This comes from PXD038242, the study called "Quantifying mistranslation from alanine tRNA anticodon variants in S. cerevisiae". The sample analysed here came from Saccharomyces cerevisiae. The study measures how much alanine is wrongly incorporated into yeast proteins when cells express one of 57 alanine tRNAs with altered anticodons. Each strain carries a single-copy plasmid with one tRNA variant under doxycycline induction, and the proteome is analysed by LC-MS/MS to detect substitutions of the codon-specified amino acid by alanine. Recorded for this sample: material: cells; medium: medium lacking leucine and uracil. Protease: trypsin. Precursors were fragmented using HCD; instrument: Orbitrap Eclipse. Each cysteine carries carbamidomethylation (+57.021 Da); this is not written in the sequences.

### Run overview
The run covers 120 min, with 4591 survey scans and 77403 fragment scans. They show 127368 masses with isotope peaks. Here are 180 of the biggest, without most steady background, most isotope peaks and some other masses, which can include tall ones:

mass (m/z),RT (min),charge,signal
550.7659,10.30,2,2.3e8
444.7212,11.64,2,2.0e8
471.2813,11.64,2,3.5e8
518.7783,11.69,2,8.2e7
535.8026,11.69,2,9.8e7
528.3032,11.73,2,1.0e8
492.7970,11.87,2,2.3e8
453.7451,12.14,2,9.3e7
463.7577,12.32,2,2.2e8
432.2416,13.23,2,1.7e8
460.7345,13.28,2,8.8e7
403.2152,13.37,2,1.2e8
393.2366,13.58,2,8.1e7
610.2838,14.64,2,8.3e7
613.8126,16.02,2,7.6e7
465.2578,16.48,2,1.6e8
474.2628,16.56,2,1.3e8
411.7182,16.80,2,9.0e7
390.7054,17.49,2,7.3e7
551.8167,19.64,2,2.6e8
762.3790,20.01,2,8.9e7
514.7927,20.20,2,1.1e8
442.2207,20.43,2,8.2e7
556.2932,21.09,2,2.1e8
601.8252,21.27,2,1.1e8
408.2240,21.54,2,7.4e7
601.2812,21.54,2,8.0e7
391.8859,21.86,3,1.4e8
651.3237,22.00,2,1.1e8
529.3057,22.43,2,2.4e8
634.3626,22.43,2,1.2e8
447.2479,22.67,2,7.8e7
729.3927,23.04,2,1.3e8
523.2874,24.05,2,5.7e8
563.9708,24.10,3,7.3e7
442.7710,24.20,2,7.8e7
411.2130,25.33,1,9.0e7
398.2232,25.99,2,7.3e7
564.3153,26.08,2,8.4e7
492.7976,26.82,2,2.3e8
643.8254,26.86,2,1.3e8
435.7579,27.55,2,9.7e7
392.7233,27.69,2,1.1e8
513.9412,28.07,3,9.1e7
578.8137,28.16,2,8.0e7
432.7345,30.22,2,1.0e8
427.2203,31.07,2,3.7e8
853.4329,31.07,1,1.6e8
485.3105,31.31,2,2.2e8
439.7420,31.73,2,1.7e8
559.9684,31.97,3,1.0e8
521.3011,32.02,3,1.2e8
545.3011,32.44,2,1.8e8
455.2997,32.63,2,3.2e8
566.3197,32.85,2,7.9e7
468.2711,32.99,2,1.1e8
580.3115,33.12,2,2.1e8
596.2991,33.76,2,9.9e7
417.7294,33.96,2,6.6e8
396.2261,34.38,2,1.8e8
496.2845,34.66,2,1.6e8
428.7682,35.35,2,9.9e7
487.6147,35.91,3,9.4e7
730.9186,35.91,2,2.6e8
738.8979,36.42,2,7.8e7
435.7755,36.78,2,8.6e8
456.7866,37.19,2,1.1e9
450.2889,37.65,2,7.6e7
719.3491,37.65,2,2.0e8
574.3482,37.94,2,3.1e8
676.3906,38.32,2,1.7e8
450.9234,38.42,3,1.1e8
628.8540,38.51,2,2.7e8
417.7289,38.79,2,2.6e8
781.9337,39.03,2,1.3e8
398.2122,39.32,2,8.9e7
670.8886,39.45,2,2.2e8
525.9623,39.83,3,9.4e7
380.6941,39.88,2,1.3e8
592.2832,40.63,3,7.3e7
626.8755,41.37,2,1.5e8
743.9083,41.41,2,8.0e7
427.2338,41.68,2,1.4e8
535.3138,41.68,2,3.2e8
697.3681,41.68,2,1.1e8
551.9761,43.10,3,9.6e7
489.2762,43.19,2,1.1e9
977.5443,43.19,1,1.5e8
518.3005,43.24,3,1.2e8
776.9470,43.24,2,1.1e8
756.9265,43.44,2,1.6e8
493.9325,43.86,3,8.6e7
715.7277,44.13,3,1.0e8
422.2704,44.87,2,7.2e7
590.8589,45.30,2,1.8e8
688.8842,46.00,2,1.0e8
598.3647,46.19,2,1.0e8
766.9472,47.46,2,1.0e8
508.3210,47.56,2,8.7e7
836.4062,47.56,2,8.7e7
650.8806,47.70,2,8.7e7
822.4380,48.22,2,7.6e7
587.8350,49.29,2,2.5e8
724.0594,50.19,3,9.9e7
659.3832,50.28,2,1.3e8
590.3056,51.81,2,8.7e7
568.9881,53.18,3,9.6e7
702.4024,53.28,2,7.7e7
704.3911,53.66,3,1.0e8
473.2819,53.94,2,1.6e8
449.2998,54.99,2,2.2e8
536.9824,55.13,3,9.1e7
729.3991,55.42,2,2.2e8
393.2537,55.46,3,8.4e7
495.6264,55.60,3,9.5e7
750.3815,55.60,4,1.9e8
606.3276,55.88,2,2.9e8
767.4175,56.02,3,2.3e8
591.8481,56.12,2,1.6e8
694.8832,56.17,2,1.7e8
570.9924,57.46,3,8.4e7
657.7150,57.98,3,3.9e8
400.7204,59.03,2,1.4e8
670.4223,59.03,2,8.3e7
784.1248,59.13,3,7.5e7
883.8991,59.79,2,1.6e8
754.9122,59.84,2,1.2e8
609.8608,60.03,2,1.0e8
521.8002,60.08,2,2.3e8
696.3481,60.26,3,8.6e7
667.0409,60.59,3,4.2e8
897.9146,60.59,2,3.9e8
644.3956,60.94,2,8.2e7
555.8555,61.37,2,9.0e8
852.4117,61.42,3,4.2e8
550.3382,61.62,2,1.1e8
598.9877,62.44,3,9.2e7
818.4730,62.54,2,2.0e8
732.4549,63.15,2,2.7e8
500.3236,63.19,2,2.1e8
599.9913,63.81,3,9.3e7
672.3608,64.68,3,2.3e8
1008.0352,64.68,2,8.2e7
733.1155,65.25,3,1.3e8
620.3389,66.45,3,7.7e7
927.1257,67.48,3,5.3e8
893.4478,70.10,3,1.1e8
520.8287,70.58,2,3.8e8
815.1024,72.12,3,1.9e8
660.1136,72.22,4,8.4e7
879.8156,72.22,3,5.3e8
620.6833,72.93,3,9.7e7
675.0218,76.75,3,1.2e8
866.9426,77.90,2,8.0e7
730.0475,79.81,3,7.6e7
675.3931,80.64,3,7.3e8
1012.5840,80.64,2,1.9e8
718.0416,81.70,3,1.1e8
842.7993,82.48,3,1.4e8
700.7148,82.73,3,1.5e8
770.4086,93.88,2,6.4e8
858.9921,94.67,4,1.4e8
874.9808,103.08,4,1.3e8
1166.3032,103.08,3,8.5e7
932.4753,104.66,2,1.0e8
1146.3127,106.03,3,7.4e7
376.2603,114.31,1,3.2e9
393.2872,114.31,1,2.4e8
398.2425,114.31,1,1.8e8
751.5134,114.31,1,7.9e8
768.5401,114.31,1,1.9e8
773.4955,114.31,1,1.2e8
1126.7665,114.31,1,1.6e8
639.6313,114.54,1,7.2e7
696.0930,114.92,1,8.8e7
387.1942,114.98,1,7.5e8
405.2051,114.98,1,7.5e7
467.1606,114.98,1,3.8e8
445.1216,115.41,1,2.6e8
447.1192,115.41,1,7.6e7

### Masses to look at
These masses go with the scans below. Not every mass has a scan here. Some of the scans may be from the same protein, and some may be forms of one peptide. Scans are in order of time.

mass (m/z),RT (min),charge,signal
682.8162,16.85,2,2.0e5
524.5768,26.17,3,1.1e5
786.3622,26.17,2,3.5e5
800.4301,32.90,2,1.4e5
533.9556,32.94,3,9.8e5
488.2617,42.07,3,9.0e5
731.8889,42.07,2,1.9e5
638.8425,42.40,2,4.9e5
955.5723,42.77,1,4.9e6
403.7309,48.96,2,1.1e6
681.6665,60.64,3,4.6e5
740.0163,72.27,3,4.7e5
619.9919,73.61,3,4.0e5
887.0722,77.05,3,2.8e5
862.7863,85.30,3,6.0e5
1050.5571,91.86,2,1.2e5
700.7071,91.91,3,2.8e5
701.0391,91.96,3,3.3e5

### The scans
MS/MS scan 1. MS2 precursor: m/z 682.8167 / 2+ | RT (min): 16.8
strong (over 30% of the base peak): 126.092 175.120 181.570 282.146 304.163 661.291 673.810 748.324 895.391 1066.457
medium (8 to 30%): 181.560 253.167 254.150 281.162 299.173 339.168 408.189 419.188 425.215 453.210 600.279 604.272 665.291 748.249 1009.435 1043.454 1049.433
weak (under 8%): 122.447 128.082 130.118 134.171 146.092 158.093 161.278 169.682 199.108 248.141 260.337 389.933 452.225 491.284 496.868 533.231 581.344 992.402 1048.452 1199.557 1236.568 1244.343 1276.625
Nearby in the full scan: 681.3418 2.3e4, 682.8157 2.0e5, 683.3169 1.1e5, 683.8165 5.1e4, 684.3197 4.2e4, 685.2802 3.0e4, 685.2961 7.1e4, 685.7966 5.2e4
Likeliest peptide: QK(+42.01)GNFSGANDER
Confidence: very strong, 99%
Lower-ranked matches: n/a
Source protein: Mitochondrial inner membrane m-AAA protease component YTA12 (YTA12, P40341)
Matched peaks: 126.092 [immonium K(ac)-NH3] | 158.093 [y(1)-NH3+] | 175.120 [y(1)+] | 281.162 [b(2)-H2O+] | 282.146 [b(2)-NH3+] | 299.173 [b(2)+] | 304.163 [y(2)+] | 339.168 [b(3)-NH3+] | 408.189 [b(8)-NH3++] | 419.188 [y(3)+] | 452.225 [b(4)-H2O+] | 453.210 [b(4)-NH3+] | 533.231 [y(4)+] | 600.279 [b(5)-NH3+] | 604.272 [y(5)+] | 661.291 [y(6)+] | 673.810 [precursor-H2O++] | 748.324 [y(7)+] | 895.391 [y(8)+] | 992.402 [y(9)-NH3+] | 1009.435 [y(9)+] | 1043.454 [b(10)-H2O+] | 1048.452 [y(10)-H2O+] | 1049.433 [y(10)-NH3+] | 1066.457 [y(10)+] | 1236.568 [y(11)+]

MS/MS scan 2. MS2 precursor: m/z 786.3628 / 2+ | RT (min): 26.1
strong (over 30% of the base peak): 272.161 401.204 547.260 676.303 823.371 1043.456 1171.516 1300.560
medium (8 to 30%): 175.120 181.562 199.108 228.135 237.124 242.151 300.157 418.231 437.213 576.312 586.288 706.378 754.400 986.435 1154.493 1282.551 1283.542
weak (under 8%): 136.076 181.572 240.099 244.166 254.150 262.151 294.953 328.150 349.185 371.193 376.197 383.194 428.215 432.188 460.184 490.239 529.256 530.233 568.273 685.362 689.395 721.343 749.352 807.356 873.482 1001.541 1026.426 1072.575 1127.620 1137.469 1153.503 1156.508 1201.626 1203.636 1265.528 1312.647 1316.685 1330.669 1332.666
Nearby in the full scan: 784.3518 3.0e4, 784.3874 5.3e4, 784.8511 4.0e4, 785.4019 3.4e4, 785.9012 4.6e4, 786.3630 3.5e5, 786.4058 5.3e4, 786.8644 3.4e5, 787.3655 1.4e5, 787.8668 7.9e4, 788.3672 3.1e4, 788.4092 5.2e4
Likeliest peptide: TK(+42.01)EQGYFEGNNSR
Confidence: very strong, 98%
Lower-ranked matches: n/a
Source protein: Mitochondrial inner membrane m-AAA protease component YTA12 (YTA12, P40341)
Matched peaks: 136.076 [immonium Y] | 175.120 [y(1)+] | 244.166 [a(2)+] | 254.150 [b(2)-H2O+] | 262.151 [y(2)+] | 272.161 [b(2)+] | 300.157 [K(+42.01)E internal] | 376.197 [y(3)+] | 383.194 [b(3)-H2O+] | 401.204 [b(3)+] | 428.215 [K(+42.01)EQ internal] | 490.239 [y(4)+] | 530.233 [y(5)-NH3+] | 547.260 [y(5)+] | 568.273 [b(5)-H2O+] | 586.288 [b(5)+] | 676.303 [y(6)+] | 749.352 [b(6)+] | 823.371 [y(7)+] | 986.435 [y(8)+] | 1026.426 [y(9)-NH3+] | 1043.456 [y(9)+] | 1153.503 [y(10)-H2O+] | 1154.493 [y(10)-NH3+] | 1171.516 [y(10)+] | 1282.551 [y(11)-H2O+] | 1283.542 [y(11)-NH3+] | 1300.560 [y(11)+]

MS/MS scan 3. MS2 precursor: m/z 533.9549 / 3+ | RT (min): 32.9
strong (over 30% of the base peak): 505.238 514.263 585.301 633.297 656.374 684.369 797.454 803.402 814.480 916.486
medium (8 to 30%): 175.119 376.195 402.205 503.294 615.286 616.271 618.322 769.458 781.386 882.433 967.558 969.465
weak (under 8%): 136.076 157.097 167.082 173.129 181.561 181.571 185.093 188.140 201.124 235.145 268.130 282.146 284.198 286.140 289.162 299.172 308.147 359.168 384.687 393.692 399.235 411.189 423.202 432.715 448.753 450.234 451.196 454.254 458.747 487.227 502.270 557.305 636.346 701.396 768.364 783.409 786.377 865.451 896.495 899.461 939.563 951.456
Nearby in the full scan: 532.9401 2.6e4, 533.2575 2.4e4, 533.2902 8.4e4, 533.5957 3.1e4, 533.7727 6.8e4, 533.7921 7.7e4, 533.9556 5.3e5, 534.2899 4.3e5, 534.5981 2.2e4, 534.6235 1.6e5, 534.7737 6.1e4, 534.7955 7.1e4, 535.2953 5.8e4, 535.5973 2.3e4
Likeliest peptide: RLEDAVLK(+42.01)QESNR
Confidence: very strong, 99%
Lower-ranked matches: n/a
Source protein: Mitochondrial inner membrane m-AAA protease component YTA12 (YTA12, P40341)
Matched peaks: 175.119 [y(1)+] | 284.198 [LK(+42.01) internal] | 286.140 [DAV internal] | 289.162 [y(2)+] | 299.172 [K(+42.01)Q internal] | 308.147 [y(5)-H2O++] | 359.168 [y(3)-NH3+] | 376.195 [y(3)+] | 393.692 [y(6)-NH3++] | 399.235 [b(3)+] | 402.205 [y(6)++] | 450.234 [y(7)-NH3++] | 458.747 [y(7)++] | 487.227 [y(4)-H2O+] | 505.238 [y(4)+] | 514.263 [b(4)+] | 557.305 [a(5)+] | 585.301 [b(5)+] | 615.286 [y(5)-H2O+] | 616.271 [y(5)-NH3+] | 633.297 [y(5)+] | 656.374 [a(6)+] | 684.369 [b(6)+] | 769.458 [a(7)+] | 786.377 [y(6)-NH3+] | 797.454 [b(7)+] | 803.402 [y(6)+] | 899.461 [y(7)-NH3+] | 916.486 [y(7)+] | 939.563 [a(8)+] | 967.558 [b(8)+]

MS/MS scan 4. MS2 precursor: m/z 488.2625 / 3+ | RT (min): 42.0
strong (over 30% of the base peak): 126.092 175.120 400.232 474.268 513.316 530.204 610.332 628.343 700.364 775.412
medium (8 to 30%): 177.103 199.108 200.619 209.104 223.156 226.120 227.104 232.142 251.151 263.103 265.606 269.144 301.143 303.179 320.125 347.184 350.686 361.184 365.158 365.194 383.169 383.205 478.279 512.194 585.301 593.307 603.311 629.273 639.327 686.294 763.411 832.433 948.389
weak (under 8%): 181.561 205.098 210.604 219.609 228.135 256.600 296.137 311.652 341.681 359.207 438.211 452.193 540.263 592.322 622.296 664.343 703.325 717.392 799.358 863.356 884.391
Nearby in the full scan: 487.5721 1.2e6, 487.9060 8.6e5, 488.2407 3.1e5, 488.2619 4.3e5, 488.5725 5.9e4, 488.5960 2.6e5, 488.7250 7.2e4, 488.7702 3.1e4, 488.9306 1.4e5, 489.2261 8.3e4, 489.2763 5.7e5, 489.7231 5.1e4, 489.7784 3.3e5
Likeliest peptide: HINIDK(+42.01)PELEGR
Confidence: very strong, 99%
Lower-ranked matches: n/a
Source protein: Mitochondrial inner membrane m-AAA protease component YTA12 (YTA12, P40341)
Matched peaks: 126.092 [immonium K(ac)-NH3] | 175.120 [y(1)+] | 223.156 [a(2)+] | 232.142 [y(2)+] | 251.151 [b(2)+] | 341.681 [y(6)-H2O++] | 347.184 [b(3)-H2O+] | 350.686 [y(6)++] | 361.184 [y(3)+] | 365.194 [b(3)+] | 474.268 [y(4)+] | 478.279 [b(4)+] | 585.301 [y(5)-H2O+] | 593.307 [b(5)+] | 603.311 [y(5)+] | 700.364 [y(6)+] | 763.411 [b(6)+]

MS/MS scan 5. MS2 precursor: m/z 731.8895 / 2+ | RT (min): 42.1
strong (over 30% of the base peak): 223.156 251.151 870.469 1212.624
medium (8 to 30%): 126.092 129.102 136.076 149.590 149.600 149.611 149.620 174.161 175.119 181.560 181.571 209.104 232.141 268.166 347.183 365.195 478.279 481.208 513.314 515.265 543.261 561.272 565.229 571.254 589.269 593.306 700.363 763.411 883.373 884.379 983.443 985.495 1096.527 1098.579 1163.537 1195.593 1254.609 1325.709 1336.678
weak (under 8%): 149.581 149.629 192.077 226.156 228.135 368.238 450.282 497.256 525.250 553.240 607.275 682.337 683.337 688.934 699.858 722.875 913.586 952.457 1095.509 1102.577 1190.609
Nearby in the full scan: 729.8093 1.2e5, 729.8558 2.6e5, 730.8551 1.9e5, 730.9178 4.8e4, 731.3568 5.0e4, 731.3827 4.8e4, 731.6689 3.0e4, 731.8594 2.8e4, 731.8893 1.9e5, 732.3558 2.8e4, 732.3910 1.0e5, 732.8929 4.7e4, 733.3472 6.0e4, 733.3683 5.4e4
Same neutral mass as scan 4, in a different charge state and at about the same time. Recurring here: scan 4's b(2)+, b(3)+, b(4)+, b(5)+, b(6)+, y(1)+, y(2)+ and y(6)+.
Likeliest peptide: HINIDK(+42.01)PELEGR
Confidence: very strong, 99%
Lower-ranked matches: n/a
Source protein: Mitochondrial inner membrane m-AAA protease component YTA12 (YTA12, P40341)
Matched peaks: 126.092 [immonium K(ac)-NH3] | 175.119 [y(1)+] | 223.156 [a(2)+] | 228.135 [IN internal] | 232.141 [y(2)+] | 251.151 [b(2)+] | 268.166 [K(+42.01)P internal] | 347.183 [b(3)-H2O+] | 365.195 [b(3)+] | 450.282 [a(4)+] | 478.279 [b(4)+] | 593.306 [b(5)+] | 683.337 [y(6)-NH3+] | 700.363 [y(6)+] | 722.875 [precursor-H2O++] | 763.411 [b(6)+] | 870.469 [y(7)+] | 985.495 [y(8)+] | 1098.579 [y(9)+] | 1195.593 [y(10)-NH3+] | 1212.624 [y(10)+] | 1325.709 [y(11)+]

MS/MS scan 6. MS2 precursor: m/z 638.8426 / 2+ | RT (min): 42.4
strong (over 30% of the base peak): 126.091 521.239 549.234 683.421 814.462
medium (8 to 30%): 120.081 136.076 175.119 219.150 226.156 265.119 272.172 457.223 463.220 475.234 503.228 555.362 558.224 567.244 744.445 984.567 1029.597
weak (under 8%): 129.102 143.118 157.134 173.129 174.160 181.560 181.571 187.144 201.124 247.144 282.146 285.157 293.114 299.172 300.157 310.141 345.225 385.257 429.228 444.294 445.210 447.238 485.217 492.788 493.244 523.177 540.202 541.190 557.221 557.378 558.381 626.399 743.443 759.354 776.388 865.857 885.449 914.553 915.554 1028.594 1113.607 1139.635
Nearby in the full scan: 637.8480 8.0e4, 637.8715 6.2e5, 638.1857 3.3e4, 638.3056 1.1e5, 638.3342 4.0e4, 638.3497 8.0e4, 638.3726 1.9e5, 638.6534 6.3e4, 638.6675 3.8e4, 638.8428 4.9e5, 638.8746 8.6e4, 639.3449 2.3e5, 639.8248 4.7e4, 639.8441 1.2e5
Likeliest peptide: YEK(+42.01)MGAK(+42.01)IPR
Confidence: strong, 90%
Lower-ranked matches: n/a
Source protein: Mitochondrial inner membrane m-AAA protease component YTA12 (YTA12, P40341)
Matched peaks: 126.091 [immonium K(ac)-NH3] | 136.076 [immonium Y] | 143.118 [immonium K(ac)] | 175.119 [y(1)+] | 265.119 [a(2)+] | 272.172 [y(2)+] | 293.114 [b(2)+] | 299.172 [GAK(+42.01) internal] | 385.257 [y(3)+] | 445.210 [b(3)-H2O+] | 463.220 [b(3)+] | 492.788 [y(8)++] | 555.362 [y(4)+] | 626.399 [y(5)+] | 683.421 [y(6)+] | 814.462 [y(7)+] | 984.567 [y(8)+] | 1113.607 [y(9)+]

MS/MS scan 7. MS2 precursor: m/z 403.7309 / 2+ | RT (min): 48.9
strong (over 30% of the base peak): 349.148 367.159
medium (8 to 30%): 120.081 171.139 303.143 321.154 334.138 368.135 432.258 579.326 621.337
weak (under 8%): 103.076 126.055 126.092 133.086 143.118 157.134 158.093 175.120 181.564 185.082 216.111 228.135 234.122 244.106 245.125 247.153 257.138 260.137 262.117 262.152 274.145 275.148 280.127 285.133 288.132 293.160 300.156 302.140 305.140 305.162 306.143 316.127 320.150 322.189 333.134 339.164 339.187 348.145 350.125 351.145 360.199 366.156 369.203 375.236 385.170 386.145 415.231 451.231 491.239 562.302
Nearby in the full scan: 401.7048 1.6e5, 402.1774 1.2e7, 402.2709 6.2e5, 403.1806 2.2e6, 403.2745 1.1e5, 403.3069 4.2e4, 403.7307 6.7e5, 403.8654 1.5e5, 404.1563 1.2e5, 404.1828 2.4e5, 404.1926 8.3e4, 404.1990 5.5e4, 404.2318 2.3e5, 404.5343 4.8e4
Likeliest peptide: GGIFGLSR
Confidence: very strong, 99%
Lower-ranked matches: n/a
Source protein: Mitochondrial inner membrane m-AAA protease component YTA12 (YTA12, P40341)
Matched peaks: 120.081 [immonium F] | 158.093 [y(1)-NH3+] | 175.120 [y(1)+] | 228.135 [b(3)+] | 245.125 [y(2)-NH3+] | 262.152 [y(2)+] | 375.236 [y(3)+] | 415.231 [y(4)-NH3+] | 432.258 [y(4)+] | 562.302 [y(5)-NH3+] | 579.326 [y(5)+]

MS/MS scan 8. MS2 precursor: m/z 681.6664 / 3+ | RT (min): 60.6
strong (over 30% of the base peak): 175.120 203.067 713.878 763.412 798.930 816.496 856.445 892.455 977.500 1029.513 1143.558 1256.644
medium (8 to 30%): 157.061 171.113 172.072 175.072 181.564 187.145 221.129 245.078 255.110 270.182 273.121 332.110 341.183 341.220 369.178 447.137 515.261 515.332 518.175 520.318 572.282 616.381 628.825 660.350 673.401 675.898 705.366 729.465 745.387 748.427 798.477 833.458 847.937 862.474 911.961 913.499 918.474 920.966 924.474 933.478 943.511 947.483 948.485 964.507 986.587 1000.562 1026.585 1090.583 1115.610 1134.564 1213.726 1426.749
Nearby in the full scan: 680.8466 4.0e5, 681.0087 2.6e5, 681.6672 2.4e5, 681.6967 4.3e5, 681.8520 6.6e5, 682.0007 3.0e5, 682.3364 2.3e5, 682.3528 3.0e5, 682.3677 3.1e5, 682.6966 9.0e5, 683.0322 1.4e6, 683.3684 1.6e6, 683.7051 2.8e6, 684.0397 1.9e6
Likeliest peptide: SDEDAVK(+42.01)LNHFEQAIER
Confidence: very strong, 99%
Lower-ranked matches: n/a
Source protein: Mitochondrial inner membrane m-AAA protease component YTA12 (YTA12, P40341)
Matched peaks: 171.113 [AV internal] | 175.072 [a(2)+] | 175.120 [y(1)+] | 203.067 [b(2)+] | 245.078 [DE internal] | 270.182 [VK(+42.01) internal] | 332.110 [b(3)+] | 341.220 [AVK(+42.01) internal] | 447.137 [b(4)+] | 515.261 [y(8)++] | 518.175 [b(5)+] | 572.282 [y(9)++] | 628.825 [y(10)++] | 705.366 [y(11)-NH3++] | 713.878 [y(11)++] | 745.387 [y(6)+] | 763.412 [y(12)++] | 798.930 [y(13)++] | 847.937 [y(14)-NH3++] | 856.445 [y(14)++] | 892.455 [y(7)+] | 911.961 [y(15)-H2O++] | 920.966 [y(15)++] | 1029.513 [y(8)+] | 1143.558 [y(9)+] | 1256.644 [y(10)+] | 1426.749 [y(11)+]

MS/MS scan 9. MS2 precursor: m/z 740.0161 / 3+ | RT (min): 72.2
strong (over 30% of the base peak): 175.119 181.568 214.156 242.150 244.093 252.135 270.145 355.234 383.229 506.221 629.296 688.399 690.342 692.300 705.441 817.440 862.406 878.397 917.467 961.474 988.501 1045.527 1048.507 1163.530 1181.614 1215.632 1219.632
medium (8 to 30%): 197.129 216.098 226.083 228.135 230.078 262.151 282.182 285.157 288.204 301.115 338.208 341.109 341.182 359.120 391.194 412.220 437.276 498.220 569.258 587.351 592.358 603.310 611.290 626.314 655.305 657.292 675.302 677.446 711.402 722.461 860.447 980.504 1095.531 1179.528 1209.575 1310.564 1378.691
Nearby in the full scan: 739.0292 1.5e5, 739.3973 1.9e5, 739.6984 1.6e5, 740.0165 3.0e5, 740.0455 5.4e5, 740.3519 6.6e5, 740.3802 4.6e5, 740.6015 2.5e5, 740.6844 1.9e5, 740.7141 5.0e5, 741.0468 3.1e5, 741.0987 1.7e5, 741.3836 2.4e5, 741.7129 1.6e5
Likeliest peptide: NDAFDK(+42.01)YLNDYETEK(+42.01)IR
Confidence: strong, 90%
Lower-ranked matches: n/a
Source protein: Mitochondrial inner membrane m-AAA protease component YTA12 (YTA12, P40341)
Matched peaks: 175.119 [y(1)+] | 230.078 [b(2)+] | 288.204 [y(2)+] | 301.115 [b(3)+] | 587.351 [y(4)+] | 688.399 [y(5)+] | 692.300 [b(11)-H2O++] | 817.440 [y(6)+] | 980.504 [y(7)+] | 1095.531 [y(8)+] | 1209.575 [y(9)+]

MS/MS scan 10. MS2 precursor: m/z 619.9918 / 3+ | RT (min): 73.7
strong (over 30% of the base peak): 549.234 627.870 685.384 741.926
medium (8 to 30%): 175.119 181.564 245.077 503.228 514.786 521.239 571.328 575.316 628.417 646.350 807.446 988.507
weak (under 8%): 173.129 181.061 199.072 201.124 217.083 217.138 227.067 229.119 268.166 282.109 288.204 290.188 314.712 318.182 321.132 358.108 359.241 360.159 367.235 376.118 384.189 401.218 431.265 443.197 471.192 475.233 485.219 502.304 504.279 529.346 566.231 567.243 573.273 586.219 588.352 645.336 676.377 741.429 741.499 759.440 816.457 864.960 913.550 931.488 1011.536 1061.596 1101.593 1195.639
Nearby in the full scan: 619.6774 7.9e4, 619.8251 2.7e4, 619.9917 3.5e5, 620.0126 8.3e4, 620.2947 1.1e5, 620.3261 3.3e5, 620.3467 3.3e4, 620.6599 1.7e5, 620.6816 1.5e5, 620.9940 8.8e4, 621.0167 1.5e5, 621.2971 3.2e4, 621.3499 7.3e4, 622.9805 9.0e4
Likeliest peptide: EDMIDLLGK(+42.01)RPFPER
Confidence: very strong, 99%
Lower-ranked matches: n/a
Source protein: Mitochondrial inner membrane m-AAA protease component YTA12 (YTA12, P40341)
Matched peaks: 175.119 [y(1)+] | 201.124 [ID-CO internal] | 217.083 [a(2)+] | 227.067 [b(2)-H2O+] | 229.119 [ID internal] | 245.077 [b(2)+] | 358.108 [b(3)-H2O+] | 360.159 [DMI internal] | 376.118 [b(3)+] | 384.189 [y(3)-NH3+] | 401.218 [y(3)+] | 471.192 [b(4)-H2O+] | 514.786 [y(8)++] | 571.328 [y(9)++] | 586.219 [b(5)-H2O+] | 627.870 [y(10)++] | 645.336 [y(5)+] | 676.377 [y(11)-H2O++] | 685.384 [y(11)++] | 741.926 [y(12)++] | 807.446 [y(13)++] | 864.960 [y(14)++] | 1011.536 [y(8)-NH3+]

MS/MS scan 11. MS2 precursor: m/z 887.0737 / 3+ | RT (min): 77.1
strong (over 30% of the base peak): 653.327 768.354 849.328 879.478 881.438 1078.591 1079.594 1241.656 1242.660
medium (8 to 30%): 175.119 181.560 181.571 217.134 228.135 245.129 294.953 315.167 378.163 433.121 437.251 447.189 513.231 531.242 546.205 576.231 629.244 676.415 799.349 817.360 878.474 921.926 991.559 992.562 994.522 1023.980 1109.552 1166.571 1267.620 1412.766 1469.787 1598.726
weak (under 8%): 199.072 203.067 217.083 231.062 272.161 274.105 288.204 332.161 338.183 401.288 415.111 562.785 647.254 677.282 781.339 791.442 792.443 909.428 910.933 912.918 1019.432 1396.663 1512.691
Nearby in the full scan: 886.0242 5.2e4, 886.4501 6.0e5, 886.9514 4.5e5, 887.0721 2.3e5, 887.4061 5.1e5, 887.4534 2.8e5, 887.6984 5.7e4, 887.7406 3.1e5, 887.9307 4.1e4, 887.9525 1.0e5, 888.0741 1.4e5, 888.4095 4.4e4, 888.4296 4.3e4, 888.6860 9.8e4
Likeliest peptide: DDSDLTK(+42.01)PFSDETGDIIDSEVYR
Confidence: very strong, 99%
Lower-ranked matches: n/a
Source protein: Mitochondrial inner membrane m-AAA protease component YTA12 (YTA12, P40341)
Matched peaks: 175.119 [y(1)+] | 203.067 [a(2)+] | 231.062 [b(2)+] | 274.105 [TGD internal] | 332.161 [PFS internal] | 338.183 [y(2)+] | 415.111 [b(4)-H2O+] | 433.121 [b(4)+] | 437.251 [y(3)+] | 447.189 [PFSD internal] | 531.242 [b(9)++] | 546.205 [b(5)+] | 576.231 [PFSDE internal] | 629.244 [b(6)-H2O+] | 647.254 [b(6)+] | 653.327 [y(5)+] | 677.282 [PFSDET internal] | 768.354 [y(6)+] | 799.349 [b(7)-H2O+] | 817.360 [b(7)+] | 881.438 [y(7)+] | 912.918 [y(16)-H2O++] | 921.926 [y(16)++] | 994.522 [y(8)+] | 1109.552 [y(9)+] | 1166.571 [y(10)+] | 1267.620 [y(11)+] | 1396.663 [y(12)+] | 1598.726 [y(14)+]

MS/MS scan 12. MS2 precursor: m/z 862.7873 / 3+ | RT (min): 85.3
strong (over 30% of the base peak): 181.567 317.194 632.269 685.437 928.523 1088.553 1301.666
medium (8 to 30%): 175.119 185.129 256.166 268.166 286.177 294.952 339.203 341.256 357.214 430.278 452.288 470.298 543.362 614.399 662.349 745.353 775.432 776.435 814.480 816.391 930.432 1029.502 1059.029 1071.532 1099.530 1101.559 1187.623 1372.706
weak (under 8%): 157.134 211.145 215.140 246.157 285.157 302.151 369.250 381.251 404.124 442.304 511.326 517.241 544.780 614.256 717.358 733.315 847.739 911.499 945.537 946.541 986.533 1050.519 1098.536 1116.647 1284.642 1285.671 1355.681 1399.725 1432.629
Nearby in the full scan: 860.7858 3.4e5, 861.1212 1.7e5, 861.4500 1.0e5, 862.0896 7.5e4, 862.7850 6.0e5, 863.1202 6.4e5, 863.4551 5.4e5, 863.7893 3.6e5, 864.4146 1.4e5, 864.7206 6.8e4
Likeliest peptide: LAALTPGFSGADIANVCNEAALIAAR
Confidence: very strong, 99%
Lower-ranked matches: n/a
Source protein: Mitochondrial inner membrane m-AAA protease component YTA12 (YTA12, P40341)
Matched peaks: 157.134 [a(2)+] | 175.119 [y(1)+] | 185.129 [b(2)+] | 215.140 [LT internal] | 246.157 [y(2)+] | 256.166 [b(3)+] | 268.166 [ALT-H2O internal] | 285.157 [ANV internal] | 286.177 [ALT internal] | 302.151 [PGF internal] | 317.194 [y(3)+] | 341.256 [a(4)+] | 357.214 [AALT internal] | 369.250 [b(4)+] | 404.124 [CNE internal] | 430.278 [y(4)+] | 442.304 [a(5)+] | 452.288 [b(5)-H2O+] | 470.298 [b(5)+] | 517.241 [PGFSGA internal] | 543.362 [y(5)+] | 544.780 [y(10)++] | 614.399 [y(6)+] | 685.437 [y(7)+] | 814.480 [y(8)+] | 911.499 [y(9)-NH3+] | 928.523 [y(9)+] | 986.533 [b(11)+] | 1050.519 [y(21)-NH3++] | 1059.029 [y(21)++] | 1071.532 [y(10)-NH3+] | 1088.553 [y(10)+] | 1101.559 [b(12)+] | 1187.623 [y(11)+] | 1284.642 [y(12)-NH3+] | 1285.671 [b(14)+] | 1301.666 [y(12)+] | 1355.681 [y(13)-NH3+] | 1372.706 [y(13)+] | 1399.725 [b(15)+]

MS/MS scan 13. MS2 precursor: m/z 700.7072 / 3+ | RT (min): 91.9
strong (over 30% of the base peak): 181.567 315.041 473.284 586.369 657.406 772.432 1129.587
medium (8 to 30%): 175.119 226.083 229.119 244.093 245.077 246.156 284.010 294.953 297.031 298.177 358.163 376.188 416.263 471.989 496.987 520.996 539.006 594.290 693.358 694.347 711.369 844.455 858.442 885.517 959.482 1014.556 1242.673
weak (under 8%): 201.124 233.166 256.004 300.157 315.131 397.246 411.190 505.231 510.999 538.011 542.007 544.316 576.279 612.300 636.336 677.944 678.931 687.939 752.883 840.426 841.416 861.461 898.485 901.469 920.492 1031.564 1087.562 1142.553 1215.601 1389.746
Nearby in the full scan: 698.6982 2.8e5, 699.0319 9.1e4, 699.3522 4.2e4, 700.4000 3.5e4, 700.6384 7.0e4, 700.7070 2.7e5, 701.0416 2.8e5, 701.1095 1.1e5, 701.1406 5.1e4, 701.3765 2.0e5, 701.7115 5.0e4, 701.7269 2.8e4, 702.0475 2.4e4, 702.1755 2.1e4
Likeliest peptide: ENAPSIVFIDEIDAIGK(+42.01)AR
Confidence: very strong, 99%
Lower-ranked matches: n/a
Source protein: Mitochondrial inner membrane m-AAA protease component YTA12 (YTA12, P40341)
Matched peaks: 175.119 [y(1)+] | 201.124 [SI internal] | 226.083 [b(2)-H2O+] | 229.119 [ID internal] | 244.093 [b(2)+] | 245.077 [DE internal] | 246.156 [y(2)+] | 298.177 [PSI internal] | 300.157 [IDA internal] | 315.131 [b(3)+] | 358.163 [IDE internal] | 376.188 [FID internal] | 397.246 [PSIV internal] | 416.263 [y(3)+] | 473.284 [y(4)+] | 505.231 [FIDE internal] | 544.316 [PSIVF internal] | 586.369 [y(5)+] | 594.290 [b(6)-H2O+] | 612.300 [b(6)+] | 657.406 [y(6)+] | 693.358 [b(7)-H2O+] | 694.347 [b(7)-NH3+] | 711.369 [b(7)+] | 772.432 [y(7)+] | 840.426 [b(8)-H2O+] | 841.416 [b(8)-NH3+] | 858.442 [b(8)+] | 885.517 [y(8)+] | 920.492 [y(17)-NH3++] | 1014.556 [y(9)+] | 1129.587 [y(10)+] | 1215.601 [b(11)+] | 1242.673 [y(11)+] | 1389.746 [y(12)+]

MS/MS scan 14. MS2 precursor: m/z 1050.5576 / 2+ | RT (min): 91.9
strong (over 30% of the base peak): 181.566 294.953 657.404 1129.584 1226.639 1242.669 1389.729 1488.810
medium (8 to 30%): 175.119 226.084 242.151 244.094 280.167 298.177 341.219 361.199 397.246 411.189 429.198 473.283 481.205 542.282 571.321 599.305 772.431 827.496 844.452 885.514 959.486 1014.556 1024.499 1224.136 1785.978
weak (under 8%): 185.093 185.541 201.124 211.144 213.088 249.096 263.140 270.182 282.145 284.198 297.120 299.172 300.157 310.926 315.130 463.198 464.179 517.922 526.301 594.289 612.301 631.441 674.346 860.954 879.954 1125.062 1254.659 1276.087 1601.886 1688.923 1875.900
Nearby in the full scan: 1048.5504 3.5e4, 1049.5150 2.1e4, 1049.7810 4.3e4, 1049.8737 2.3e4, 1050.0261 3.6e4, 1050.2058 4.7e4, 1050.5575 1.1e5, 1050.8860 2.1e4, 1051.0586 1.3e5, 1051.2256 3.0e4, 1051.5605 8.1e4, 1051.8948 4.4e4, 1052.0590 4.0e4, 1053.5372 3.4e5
Same neutral mass as scan 13, at another charge and at about the same time. The peaks in common include that scan's y(4)+, y(6)+, y(7)+, y(8)+, y(9)+, y(10)+, y(11)+ and y(12)+.
Likeliest peptide: ENAPSIVFIDEIDAIGK(+42.01)AR
Confidence: very strong, 99%
Lower-ranked matches: n/a
Source protein: Mitochondrial inner membrane m-AAA protease component YTA12 (YTA12, P40341)
Matched peaks: 175.119 [y(1)+] | 185.093 [PS internal] | 201.124 [SI internal] | 226.084 [b(2)-H2O+] | 242.151 [K(+42.01)A internal] | 244.094 [b(2)+] | 280.167 [PSI-H2O internal] | 297.120 [b(3)-H2O+] | 298.177 [PSI internal] | 299.172 [GK(+42.01)A internal] | 300.157 [IDA internal] | 315.130 [b(3)+] | 341.219 [IGK(+42.01) internal] | 397.246 [PSIV internal] | 429.198 [EIDA internal] | 473.283 [y(4)+] | 481.205 [b(5)-H2O+] | 594.289 [b(6)-H2O+] | 612.301 [b(6)+] | 657.404 [y(6)+] | 772.431 [y(7)+] | 885.514 [y(8)+] | 1014.556 [y(9)+] | 1129.584 [y(10)+] | 1242.669 [y(11)+] | 1389.729 [y(12)+] | 1488.810 [y(13)+] | 1601.886 [y(14)+] | 1688.923 [y(15)+] | 1785.978 [y(16)+]

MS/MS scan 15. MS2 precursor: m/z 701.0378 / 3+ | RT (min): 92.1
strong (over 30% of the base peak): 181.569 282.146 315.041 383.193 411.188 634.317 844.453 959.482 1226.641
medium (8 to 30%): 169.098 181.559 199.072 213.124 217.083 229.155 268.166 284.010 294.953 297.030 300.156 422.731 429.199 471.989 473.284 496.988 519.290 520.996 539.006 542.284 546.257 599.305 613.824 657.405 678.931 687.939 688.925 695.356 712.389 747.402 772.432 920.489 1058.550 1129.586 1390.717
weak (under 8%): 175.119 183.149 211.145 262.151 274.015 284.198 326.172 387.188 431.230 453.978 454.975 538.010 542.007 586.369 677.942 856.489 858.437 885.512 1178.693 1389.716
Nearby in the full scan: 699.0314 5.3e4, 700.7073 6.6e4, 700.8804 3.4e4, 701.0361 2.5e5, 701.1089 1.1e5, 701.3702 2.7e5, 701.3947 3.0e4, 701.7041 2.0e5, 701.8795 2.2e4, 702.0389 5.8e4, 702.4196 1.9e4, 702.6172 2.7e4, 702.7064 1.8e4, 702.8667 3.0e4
Likeliest peptide: ENAPSIVFIDEIDAIGK(+42.01)AR via the M+1 peak
Confidence: moderate, 80%
Lower-ranked matches: EN(+0.98)APSIVFIDEIDAIGK(+42.01)AR [very weak, 10%]
The 1 Da shift has two readings: isotope or deamidation.
Source protein: Mitochondrial inner membrane m-AAA protease component YTA12 (YTA12, P40341)
Matched peaks (first sequence): 175.119 [y(1)+] | 473.284 [y(4)+] | 586.369 [y(5)+] | 657.405 [y(6)+] | 772.432 [y(7)+] | 858.437 [b(8)+] | 885.512 [y(8)+] | 920.489 [y(17)-NH3++] | 1129.586 [y(10)+]

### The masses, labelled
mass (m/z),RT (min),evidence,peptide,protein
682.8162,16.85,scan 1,QK(+42.01)GNFSGANDER,YTA12
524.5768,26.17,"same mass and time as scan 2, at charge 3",TK(+42.01)EQGYFEGNNSR,YTA12
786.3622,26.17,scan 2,TK(+42.01)EQGYFEGNNSR,YTA12
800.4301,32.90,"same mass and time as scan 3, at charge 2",RLEDAVLK(+42.01)QESNR,YTA12
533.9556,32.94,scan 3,RLEDAVLK(+42.01)QESNR,YTA12
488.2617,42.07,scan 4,HINIDK(+42.01)PELEGR,YTA12
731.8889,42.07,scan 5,HINIDK(+42.01)PELEGR,YTA12
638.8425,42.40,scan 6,YEK(+42.01)MGAK(+42.01)IPR,YTA12
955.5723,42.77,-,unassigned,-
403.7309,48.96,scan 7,GGIFGLSR,YTA12
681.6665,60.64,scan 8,SDEDAVK(+42.01)LNHFEQAIER,YTA12
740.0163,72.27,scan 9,NDAFDK(+42.01)YLNDYETEK(+42.01)IR,YTA12
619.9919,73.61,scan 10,EDMIDLLGK(+42.01)RPFPER,YTA12
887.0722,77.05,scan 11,DDSDLTK(+42.01)PFSDETGDIIDSEVYR,YTA12
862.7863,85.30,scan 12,LAALTPGFSGADIANVCNEAALIAAR,YTA12
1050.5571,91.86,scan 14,ENAPSIVFIDEIDAIGK(+42.01)AR,YTA12
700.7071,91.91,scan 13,ENAPSIVFIDEIDAIGK(+42.01)AR,YTA12
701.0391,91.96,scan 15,ENAPSIVFIDEIDAIGK(+42.01)AR via the M+1 peak (uncertain),YTA12

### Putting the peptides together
- Scans 1, 2, 3, 4, 5, 6, 7, 8, 9, 10, 11, 12, 13, 14 and 15: 12 peptides of Mitochondrial inner membrane m-AAA protease component YTA12 (YTA12, P40341). These scans cover residues 106-118, 140-152, 324-331, 373-382, 438-468, 513-524, 548-590, 719-741 and 777-808 of its 825 residues.